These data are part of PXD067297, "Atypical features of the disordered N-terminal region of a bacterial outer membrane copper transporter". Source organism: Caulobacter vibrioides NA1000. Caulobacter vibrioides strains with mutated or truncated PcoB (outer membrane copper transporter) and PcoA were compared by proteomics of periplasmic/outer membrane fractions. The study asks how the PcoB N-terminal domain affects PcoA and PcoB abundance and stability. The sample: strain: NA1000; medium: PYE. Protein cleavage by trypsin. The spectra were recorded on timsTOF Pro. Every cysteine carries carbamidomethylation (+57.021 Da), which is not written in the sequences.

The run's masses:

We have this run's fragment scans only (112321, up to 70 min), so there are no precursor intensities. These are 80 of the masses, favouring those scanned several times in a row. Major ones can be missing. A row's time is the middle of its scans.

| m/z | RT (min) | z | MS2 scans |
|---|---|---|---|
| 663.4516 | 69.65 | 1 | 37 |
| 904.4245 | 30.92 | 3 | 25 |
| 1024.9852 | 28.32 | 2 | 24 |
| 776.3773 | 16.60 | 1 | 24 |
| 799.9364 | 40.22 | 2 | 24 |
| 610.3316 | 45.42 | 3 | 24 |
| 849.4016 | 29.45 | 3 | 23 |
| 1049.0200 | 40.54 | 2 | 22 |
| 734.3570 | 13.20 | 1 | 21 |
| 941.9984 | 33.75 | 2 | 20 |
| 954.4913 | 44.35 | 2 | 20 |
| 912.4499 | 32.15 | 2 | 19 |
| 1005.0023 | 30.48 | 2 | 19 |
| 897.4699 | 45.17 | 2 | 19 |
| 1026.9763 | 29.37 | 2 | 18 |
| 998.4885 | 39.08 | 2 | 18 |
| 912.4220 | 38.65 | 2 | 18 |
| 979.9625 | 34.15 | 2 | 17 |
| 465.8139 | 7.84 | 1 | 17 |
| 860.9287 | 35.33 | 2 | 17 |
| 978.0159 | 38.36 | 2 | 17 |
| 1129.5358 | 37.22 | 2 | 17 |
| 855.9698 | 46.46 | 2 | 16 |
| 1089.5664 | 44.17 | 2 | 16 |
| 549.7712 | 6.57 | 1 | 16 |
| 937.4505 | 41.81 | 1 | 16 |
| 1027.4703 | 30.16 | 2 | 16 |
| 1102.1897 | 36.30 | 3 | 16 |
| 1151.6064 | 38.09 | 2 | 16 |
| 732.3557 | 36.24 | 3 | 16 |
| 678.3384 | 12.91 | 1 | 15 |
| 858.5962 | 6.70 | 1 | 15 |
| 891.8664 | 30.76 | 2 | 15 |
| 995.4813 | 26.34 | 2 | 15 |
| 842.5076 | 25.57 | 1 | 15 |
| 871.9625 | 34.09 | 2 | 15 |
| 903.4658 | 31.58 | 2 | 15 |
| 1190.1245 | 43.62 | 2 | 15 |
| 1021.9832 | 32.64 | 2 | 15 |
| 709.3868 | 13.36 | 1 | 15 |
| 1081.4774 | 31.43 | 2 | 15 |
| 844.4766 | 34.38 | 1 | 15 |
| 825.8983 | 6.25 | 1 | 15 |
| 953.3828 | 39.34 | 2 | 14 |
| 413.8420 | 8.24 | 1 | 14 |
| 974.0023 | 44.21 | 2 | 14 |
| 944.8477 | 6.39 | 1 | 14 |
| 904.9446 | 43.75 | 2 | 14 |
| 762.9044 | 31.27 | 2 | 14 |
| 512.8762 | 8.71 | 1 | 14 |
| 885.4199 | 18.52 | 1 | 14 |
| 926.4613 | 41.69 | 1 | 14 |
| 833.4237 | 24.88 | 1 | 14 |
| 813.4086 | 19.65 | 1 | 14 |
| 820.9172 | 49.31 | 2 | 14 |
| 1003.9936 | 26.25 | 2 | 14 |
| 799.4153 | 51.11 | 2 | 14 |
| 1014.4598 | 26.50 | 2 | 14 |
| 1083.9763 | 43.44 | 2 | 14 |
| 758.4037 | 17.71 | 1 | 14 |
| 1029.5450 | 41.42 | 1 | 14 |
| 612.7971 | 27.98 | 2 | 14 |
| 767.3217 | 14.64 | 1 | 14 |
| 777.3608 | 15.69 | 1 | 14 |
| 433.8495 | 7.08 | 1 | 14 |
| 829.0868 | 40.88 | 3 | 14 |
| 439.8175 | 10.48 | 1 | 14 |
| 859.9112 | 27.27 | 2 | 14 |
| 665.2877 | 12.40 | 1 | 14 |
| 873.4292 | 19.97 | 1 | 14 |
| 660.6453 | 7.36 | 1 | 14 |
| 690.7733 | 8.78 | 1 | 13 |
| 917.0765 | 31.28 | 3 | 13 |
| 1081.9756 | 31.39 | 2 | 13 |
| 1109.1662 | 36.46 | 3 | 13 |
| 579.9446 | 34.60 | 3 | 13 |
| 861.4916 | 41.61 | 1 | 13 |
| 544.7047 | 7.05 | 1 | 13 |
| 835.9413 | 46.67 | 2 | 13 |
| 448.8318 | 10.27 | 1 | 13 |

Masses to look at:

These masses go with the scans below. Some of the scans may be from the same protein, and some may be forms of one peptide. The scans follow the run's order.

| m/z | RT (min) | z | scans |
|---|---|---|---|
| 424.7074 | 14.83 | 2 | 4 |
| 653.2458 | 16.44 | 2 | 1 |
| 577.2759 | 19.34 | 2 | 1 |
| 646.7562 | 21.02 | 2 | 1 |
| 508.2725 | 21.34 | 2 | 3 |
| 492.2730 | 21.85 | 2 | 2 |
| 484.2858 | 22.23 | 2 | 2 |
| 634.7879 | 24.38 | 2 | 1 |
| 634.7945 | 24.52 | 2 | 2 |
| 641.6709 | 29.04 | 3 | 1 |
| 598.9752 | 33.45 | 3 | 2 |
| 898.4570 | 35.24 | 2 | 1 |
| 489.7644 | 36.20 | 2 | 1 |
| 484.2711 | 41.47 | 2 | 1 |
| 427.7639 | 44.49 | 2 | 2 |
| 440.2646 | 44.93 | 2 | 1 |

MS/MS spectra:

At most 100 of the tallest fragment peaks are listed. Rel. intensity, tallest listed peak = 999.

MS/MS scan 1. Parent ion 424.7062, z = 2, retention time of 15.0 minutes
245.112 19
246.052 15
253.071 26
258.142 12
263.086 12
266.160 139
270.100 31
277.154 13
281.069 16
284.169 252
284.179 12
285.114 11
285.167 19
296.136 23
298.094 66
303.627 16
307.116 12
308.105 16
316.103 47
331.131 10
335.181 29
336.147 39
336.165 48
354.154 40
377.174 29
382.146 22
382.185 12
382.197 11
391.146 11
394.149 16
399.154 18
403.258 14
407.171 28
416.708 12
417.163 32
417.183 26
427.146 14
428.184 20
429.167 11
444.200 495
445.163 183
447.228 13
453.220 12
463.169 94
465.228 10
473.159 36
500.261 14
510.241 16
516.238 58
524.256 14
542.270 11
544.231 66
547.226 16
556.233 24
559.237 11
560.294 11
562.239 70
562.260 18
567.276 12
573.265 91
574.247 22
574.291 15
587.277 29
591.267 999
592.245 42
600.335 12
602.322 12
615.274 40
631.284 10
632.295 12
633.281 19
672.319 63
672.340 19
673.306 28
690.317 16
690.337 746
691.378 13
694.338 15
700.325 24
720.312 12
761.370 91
What each peak is:
  284.169 y2
  444.200 y3
  591.267 y4
  296.136 y4++
  690.337 y5
  761.370 y6
  258.142 b3
  266.160 y2-H2O
  673.306 y5-NH3
  547.226 b5-H2O
  270.100 int. CH-CO
  298.094 int. CH
  308.105 int. FC
  407.171 int. VFC
  445.163 int. FCH
  544.231 int. VFCH
Call: SAVFCHK [98%]

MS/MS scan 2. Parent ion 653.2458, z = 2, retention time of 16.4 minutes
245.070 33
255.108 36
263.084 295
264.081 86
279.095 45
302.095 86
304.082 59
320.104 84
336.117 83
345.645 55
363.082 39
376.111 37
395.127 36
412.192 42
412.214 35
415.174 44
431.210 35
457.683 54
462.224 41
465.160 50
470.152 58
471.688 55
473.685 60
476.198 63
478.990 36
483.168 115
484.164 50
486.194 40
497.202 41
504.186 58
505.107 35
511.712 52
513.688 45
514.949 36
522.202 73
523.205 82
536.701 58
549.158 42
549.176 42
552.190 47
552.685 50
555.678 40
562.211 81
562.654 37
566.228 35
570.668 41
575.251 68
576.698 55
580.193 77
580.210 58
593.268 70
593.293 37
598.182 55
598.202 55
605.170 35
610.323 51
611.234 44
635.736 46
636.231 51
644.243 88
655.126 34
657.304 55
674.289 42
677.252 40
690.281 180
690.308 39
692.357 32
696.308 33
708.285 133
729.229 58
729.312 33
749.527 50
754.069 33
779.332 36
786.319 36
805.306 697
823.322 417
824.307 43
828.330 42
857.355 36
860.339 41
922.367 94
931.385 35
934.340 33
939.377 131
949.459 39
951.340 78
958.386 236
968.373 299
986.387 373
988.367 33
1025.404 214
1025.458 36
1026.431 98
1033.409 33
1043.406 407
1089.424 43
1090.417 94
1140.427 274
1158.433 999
What each peak is:
  263.084 y2
  320.104 y3
  483.168 y4
  598.202 y5
  1089.424 y9
  593.268 b5
  708.285 b6
  823.322 b7
  986.387 b8
  1043.406 b9
  522.202 b9++
  1158.433 b10
  302.095 y3-H2O
  465.160 y4-H2O
  580.193 y5-H2O
  536.701 y9-NH3++
  580.210 y10-NH3++
  412.192 b4-H2O
  575.251 b5-H2O
  690.281 b6-H2O
  345.645 b6-H2O++
  805.306 b7-H2O
  968.373 b8-H2O
  1025.404 b9-H2O
  513.688 b9-NH3++
  1140.427 b10-H2O
  958.386 a8
  644.243 p-H2O++
  279.095 int. YD
  336.117 int. DYG
Call: ESGRYDDYGDE [99%]

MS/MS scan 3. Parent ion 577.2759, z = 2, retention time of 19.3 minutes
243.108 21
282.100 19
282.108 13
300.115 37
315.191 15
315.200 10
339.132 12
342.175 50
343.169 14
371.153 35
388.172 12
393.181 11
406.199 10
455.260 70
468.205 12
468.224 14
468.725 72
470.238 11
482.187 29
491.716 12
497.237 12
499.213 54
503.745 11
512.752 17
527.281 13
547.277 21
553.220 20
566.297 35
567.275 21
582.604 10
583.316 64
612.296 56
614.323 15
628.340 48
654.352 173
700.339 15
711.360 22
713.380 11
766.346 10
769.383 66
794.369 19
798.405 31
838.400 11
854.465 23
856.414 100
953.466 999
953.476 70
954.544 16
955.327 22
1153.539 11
What each peak is:
  243.108 y2
  342.175 y3
  455.260 y4
  583.316 y5
  654.352 y6
  769.383 y7
  856.414 y8
  953.466 y9
  512.752 y10++
  566.297 y5-NH3
  838.400 y8-H2O
  468.725 y9-NH3++
  503.745 y10-H2O++
  482.187 b5-H2O
  553.220 b6-H2O
  794.369 b8-H2O
  1153.539 p
  371.153 int. APSD
  499.213 int. PSDAQ
  612.296 int. PSDAQI
Call: EAPSDAQIVSH [99%]

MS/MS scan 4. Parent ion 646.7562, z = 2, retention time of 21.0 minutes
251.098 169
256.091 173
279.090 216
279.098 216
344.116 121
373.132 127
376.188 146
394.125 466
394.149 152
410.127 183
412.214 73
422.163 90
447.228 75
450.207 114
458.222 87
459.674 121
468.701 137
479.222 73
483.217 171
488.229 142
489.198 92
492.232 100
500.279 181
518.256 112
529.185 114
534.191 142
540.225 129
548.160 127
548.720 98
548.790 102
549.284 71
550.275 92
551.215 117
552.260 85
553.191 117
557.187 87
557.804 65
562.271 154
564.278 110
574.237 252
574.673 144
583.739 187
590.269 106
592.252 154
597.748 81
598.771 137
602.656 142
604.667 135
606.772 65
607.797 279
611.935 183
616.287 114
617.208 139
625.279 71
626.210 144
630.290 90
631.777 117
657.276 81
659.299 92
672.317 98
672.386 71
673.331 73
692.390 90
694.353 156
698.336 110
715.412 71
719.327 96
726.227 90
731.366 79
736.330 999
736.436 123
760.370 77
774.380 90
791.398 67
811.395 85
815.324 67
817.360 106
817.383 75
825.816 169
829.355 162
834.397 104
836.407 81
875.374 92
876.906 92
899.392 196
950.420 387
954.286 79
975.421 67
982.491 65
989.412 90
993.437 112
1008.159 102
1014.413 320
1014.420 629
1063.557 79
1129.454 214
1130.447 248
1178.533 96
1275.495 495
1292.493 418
What each peak is:
  564.278 y4
  736.330 y6
  899.392 y7
  1014.420 y8
  1129.454 y9
  279.098 b2
  394.125 b3
  557.187 b4
  950.420 y8-CH4SO
Call: YDDYGDEM[Oxidation]LR [99%]

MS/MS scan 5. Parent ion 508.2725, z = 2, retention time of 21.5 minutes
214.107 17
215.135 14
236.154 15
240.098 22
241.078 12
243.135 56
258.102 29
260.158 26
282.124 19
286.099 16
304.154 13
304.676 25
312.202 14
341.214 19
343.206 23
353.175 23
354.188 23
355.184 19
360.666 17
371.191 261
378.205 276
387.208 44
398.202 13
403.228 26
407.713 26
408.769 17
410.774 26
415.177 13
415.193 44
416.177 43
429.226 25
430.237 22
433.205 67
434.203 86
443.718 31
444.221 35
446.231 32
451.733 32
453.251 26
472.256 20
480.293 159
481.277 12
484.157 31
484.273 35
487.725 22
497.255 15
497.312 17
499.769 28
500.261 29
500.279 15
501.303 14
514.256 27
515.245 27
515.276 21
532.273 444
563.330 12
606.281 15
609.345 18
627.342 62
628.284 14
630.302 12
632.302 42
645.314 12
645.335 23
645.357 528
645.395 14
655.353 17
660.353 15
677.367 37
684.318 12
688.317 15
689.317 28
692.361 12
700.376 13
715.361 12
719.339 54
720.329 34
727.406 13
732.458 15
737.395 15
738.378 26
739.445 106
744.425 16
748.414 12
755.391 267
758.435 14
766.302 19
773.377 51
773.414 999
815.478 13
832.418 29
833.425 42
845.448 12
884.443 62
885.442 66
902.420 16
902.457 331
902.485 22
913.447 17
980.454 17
What each peak is:
  433.205 y3
  532.273 y4
  645.357 y5
  773.414 y6
  387.208 y6++
  902.457 y7
  451.733 y7++
  243.135 b2
  371.191 b3
  484.273 b4
  739.445 b6
  415.193 y3-H2O
  416.177 y3-NH3
  514.256 y4-H2O
  515.245 y4-NH3
  627.342 y5-H2O
  755.391 y6-H2O
  378.205 y6-H2O++
  884.443 y7-H2O
  885.442 y7-NH3
  353.175 b3-H2O
  499.769 p-NH3++
Call: IEQIVREE [99%]

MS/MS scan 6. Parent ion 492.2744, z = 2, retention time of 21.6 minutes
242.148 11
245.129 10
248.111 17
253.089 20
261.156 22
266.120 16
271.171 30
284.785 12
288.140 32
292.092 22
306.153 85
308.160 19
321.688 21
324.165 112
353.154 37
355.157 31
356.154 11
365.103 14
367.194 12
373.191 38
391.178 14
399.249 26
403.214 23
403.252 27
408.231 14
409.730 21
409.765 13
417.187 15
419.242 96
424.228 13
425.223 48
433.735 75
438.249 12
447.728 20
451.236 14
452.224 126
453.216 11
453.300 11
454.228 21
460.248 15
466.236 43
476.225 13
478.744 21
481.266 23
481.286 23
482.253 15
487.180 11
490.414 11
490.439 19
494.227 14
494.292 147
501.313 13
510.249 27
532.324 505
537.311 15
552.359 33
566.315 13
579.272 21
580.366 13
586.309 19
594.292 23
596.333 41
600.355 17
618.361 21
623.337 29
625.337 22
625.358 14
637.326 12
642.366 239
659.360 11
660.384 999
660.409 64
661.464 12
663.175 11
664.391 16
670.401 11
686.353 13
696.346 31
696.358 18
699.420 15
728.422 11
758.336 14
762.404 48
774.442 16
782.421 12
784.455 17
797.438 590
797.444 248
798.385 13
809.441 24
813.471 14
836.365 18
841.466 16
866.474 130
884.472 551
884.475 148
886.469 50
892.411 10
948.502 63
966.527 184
What each peak is:
  419.242 y3
  532.324 y4
  660.384 y5
  797.444 y6
  884.475 y7
  324.165 b3
  452.224 b4
  696.346 b6
  433.735 y7-H2O++
  306.153 b3-H2O
  424.228 a4
  242.148 int. QL
  245.129 int. LM
  353.154 int. SHQ
  373.191 int. QLM
  466.236 int. SHQL
  510.249 int. HQLM
Call: VSHQLMLR [99%]

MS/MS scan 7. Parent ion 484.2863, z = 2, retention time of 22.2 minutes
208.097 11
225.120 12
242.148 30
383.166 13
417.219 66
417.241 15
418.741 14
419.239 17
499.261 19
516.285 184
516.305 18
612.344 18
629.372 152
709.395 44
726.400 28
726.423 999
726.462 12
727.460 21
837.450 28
What each peak is:
  417.219 y3
  516.285 y4
  629.372 y5
  726.423 y6
  242.148 b2
  499.261 y4-NH3
  612.344 y5-NH3
  709.395 y6-NH3
  837.450 y7-NH3
  225.120 b2-NH3
Call: LQPLVNQR [50%]; alternatively LQPIVNQR [50%]
The sequence fits with Ile and with Leu.

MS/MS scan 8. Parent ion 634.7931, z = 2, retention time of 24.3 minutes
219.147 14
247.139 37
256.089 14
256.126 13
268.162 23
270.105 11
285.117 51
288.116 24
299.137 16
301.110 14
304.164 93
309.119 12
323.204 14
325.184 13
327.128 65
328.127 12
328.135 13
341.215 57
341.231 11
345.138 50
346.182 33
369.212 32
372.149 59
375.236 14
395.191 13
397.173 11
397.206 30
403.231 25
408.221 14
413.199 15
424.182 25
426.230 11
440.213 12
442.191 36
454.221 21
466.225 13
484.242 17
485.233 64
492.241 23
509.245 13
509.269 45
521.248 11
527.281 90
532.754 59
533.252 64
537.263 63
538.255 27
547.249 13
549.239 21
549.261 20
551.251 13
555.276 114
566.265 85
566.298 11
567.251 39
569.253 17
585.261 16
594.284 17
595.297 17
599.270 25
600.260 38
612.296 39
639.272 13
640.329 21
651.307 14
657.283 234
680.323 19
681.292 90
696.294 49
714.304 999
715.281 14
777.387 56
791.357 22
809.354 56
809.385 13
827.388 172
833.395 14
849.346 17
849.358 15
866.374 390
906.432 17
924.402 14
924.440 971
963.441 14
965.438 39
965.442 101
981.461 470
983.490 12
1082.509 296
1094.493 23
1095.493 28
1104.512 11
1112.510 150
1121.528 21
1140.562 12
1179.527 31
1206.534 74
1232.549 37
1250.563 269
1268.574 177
What each peak is:
  285.117 y2
  372.149 y3
  485.233 y4
  600.260 y5
  657.283 y6
  714.304 y7
  827.388 y8
  924.440 y9
  981.461 y10
  1082.509 y11
  599.270 y12++
  288.116 b3
  345.138 b4
  442.191 b5
  555.276 b6
  612.296 b7
  1121.528 b12
  639.272 y6-H2O
  696.294 y7-H2O
  809.385 y8-H2O
  906.432 y9-H2O
  963.441 y10-H2O
  532.754 y11-H2O++
  1179.527 y12-H2O
  270.105 b3-H2O
  327.128 b4-H2O
  424.182 b5-H2O
  537.263 b6-H2O
  594.284 b7-H2O
  651.307 b8-H2O
  527.281 a6
  1268.574 p
  256.126 int. TGP
  268.162 int. GPI
  325.184 int. GPIG
  369.212 int. TGPI
  440.213 int. PIGGD
  533.252 y11-H2O++ isotope
Call: ADTGPIGGDLSHE [99%]

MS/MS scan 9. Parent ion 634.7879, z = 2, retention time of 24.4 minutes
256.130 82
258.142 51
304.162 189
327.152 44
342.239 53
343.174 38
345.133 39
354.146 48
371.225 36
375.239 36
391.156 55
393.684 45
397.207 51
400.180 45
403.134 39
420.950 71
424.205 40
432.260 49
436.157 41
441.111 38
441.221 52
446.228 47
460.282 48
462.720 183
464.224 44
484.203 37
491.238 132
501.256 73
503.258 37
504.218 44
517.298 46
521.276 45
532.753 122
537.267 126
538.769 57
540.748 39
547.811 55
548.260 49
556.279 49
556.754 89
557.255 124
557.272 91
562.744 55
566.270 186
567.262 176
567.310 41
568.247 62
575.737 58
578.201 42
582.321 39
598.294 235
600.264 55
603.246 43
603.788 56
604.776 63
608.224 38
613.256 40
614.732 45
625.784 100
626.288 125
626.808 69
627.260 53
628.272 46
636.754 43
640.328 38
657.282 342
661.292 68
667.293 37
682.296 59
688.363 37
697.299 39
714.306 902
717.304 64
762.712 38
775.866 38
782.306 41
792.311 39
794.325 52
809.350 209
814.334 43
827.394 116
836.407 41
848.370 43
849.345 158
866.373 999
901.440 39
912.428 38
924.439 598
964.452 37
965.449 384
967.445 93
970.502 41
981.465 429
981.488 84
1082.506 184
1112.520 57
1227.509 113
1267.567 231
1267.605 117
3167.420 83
Same precursor as scan 8 and at about the same time. Shared peaks include scan 8's y5, y6, y7, y8, y9, y10 and y11.
What each peak is:
  600.264 y5
  657.282 y6
  714.306 y7
  827.394 y8
  924.439 y9
  462.720 y9++
  981.465 y10
  491.238 y10++
  1082.506 y11
  354.146 y3-H2O
  532.753 y11-H2O++
  537.267 b6-H2O
  625.784 p-H2O++
  626.288 p-NH3++
  256.130 int. TGP
Call: ADTGPIGGDLSHE [99%]

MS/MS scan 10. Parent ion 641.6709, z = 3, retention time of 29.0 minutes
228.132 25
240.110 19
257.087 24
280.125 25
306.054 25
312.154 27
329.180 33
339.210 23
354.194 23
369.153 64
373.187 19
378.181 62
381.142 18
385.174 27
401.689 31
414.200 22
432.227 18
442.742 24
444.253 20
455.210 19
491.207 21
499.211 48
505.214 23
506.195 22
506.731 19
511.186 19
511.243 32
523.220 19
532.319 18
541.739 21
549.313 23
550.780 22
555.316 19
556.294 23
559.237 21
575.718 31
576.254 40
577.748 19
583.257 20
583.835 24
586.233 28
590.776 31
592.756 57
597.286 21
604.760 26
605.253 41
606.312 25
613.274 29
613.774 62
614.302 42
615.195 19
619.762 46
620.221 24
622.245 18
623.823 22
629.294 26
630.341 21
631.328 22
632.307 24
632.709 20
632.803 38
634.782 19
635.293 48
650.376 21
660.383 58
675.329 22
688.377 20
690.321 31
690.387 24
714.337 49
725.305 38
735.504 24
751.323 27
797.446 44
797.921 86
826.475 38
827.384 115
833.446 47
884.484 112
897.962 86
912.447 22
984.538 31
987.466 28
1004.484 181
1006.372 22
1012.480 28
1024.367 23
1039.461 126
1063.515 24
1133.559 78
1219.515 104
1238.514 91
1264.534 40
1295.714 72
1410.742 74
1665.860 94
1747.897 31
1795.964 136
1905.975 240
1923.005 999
Against scan 6, the neutral mass is about 939.46 Da heavier. Recurring here: that scan's y4, y5, y6 and y7.
What each peak is:
  532.319 y4
  660.383 y5
  797.446 y6
  884.484 y7
  442.742 y7++
  1295.714 y11
  1410.742 y12
  797.921 y14++
  1665.860 y15
  833.446 y15++
  897.962 y16++
  329.180 b3
  827.384 b8
  414.200 b8++
  312.154 b3-NH3
  1923.005 p
Call: KEAPSDAQIVSHQLMLR [99%]

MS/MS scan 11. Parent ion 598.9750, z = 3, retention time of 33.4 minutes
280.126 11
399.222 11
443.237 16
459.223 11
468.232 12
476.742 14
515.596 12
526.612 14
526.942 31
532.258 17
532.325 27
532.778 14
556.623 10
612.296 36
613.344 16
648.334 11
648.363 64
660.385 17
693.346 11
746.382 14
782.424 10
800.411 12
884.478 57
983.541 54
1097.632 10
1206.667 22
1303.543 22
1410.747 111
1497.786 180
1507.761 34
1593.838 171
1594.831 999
Compared with scan 10, the neutral mass is about 128.09 Da lighter. Shared peaks include that scan's y4, y5, y7 and y12.
What each peak is:
  532.325 y4
  660.385 y5
  399.222 y6++
  884.478 y7
  983.541 y8
  648.363 y11++
  1410.747 y12
  1497.786 y13
  1594.831 y14
  1206.667 y10-H2O
  280.126 b3-H2O
  612.296 int. PSDAQI
Call: EAPSDAQIVSHQLMLR [99%]

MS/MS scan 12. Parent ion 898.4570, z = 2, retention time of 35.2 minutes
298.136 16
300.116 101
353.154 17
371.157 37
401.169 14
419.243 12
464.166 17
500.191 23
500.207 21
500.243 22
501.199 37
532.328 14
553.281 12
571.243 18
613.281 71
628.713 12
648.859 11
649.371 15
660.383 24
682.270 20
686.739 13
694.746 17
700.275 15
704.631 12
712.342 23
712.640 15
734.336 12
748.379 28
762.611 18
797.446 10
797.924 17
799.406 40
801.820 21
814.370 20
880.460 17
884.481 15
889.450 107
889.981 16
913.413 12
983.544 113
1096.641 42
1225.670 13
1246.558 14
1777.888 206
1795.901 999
Relative to scan 11, the neutral mass is about 1.00 Da heavier. Recurring here: that scan's y4, y5, y7 and y8. Shifted by that mass, divided by the ion's charge: scan 11's y11++ to 648.859.
What each peak is:
  419.243 y3
  532.328 y4
  660.383 y5
  797.446 y6
  884.481 y7
  983.544 y8
  1096.641 y9
  1225.670 y10
  648.859 y11++
  298.136 b3
  500.191 b5
  571.243 b6
  700.275 b7
  682.270 b7-H2O
  1246.558 b12-H2O
  889.450 p-H2O++
  1795.901 p
  353.154 int. SHQ
  371.157 int. APSD
  613.281 int. PSDAQ[Deamidated]I
Call: EAPSDAQ[Deamidated]IVSHQLMLR [98%]

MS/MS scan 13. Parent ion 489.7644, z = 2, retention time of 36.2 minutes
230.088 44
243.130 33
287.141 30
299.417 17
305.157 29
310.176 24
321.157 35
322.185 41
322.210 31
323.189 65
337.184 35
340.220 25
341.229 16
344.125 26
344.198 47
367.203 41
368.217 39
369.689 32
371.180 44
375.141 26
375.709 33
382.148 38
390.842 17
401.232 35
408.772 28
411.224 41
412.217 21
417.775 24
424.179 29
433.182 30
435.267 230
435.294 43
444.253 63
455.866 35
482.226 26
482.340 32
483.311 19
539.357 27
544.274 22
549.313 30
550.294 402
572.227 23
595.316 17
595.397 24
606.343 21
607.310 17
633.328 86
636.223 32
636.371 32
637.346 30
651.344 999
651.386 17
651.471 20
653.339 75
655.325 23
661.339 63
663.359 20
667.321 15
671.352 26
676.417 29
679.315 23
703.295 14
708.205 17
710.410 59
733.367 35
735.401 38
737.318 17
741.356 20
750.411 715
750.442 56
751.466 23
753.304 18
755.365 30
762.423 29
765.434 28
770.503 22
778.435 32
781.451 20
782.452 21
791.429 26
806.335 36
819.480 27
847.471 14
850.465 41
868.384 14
What each peak is:
  322.185 y2
  435.267 y3
  550.294 y4
  651.344 y5
  750.411 y6
  375.709 y6++
  305.157 y2-NH3
  633.328 y5-H2O
  310.176 b3-H2O
  411.224 b4-H2O
Call: EVVTDIFR [99%]

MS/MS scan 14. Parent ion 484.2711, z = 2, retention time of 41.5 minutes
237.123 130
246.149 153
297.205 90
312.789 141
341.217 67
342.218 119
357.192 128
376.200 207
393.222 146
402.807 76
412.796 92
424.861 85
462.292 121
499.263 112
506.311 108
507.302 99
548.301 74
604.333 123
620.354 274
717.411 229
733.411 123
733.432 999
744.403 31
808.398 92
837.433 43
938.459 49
What each peak is:
  393.222 y3
  506.311 y4
  620.354 y5
  733.432 y6
  376.200 y3-NH3
  341.217 int. LNL
Call: AYLNLFAR [99%]

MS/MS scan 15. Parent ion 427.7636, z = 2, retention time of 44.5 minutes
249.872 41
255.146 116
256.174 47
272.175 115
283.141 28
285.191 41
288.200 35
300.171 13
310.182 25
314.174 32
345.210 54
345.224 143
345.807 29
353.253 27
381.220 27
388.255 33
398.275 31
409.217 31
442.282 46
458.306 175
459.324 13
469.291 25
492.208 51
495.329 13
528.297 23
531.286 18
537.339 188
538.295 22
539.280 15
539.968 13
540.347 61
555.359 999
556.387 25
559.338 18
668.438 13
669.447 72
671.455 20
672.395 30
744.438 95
What each peak is:
  288.200 y2
  345.224 y3
  458.306 y4
  555.359 y5
  668.438 y6
  300.171 b2
  272.175 a2
Call: WLPLGLR [99%]

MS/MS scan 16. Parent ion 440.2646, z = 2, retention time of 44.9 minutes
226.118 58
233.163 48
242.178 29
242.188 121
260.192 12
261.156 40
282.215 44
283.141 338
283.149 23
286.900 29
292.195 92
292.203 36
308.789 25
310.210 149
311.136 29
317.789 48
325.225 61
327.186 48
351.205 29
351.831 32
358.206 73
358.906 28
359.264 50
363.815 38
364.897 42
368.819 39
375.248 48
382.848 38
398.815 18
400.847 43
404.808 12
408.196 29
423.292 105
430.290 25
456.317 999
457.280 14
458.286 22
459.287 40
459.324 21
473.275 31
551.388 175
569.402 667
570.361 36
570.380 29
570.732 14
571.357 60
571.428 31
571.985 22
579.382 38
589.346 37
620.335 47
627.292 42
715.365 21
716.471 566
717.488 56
What each peak is:
  260.192 y2
  359.264 y3
  456.317 y4
  569.402 y5
  716.471 y6
  311.136 b2
  620.335 b5
  242.188 y2-H2O
  283.141 a2
  310.210 int. LPV
  423.292 int. LPVL
  457.280 int. FLPV
Call: YFLPVLK [90%]

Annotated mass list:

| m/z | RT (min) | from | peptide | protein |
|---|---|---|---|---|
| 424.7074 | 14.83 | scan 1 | SAVFCHK | proS |
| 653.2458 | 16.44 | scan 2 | ESGRYDDYGDE | proS |
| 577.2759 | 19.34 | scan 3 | EAPSDAQIVSH | proS |
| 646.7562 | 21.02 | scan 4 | YDDYGDEM[Oxidation]LR | proS |
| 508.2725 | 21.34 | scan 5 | IEQIVREE | proS |
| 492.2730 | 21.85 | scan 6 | VSHQLMLR | proS |
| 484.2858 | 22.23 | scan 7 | LQPLVNQR (I or L uncertain) | proS |
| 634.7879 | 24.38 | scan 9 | ADTGPIGGDLSHE | proS |
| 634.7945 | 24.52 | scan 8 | ADTGPIGGDLSHE | proS |
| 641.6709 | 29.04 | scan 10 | KEAPSDAQIVSHQLMLR | proS |
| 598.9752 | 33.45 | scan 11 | EAPSDAQIVSHQLMLR | proS |
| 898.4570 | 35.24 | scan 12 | EAPSDAQ[Deamidated]IVSHQLMLR | proS |
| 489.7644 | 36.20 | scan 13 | EVVTDIFR | proS |
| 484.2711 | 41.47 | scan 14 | AYLNLFAR | proS |
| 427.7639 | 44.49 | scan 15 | WLPLGLR | proS |
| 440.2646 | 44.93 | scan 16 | YFLPVLK | proS |

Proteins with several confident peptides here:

- Scans 1, 2, 3, 4, 5, 6, 7, 8, 9, 10, 11, 12, 13, 14, 15 and 16: 14 peptides of Proline--tRNA ligase (proS, B8GWT1). These scans cover residues 6-28, 42-48, 53-60, 82-95, 112-119, 180-187, 197-209, 219-225 and 244-251 of its 443 residues.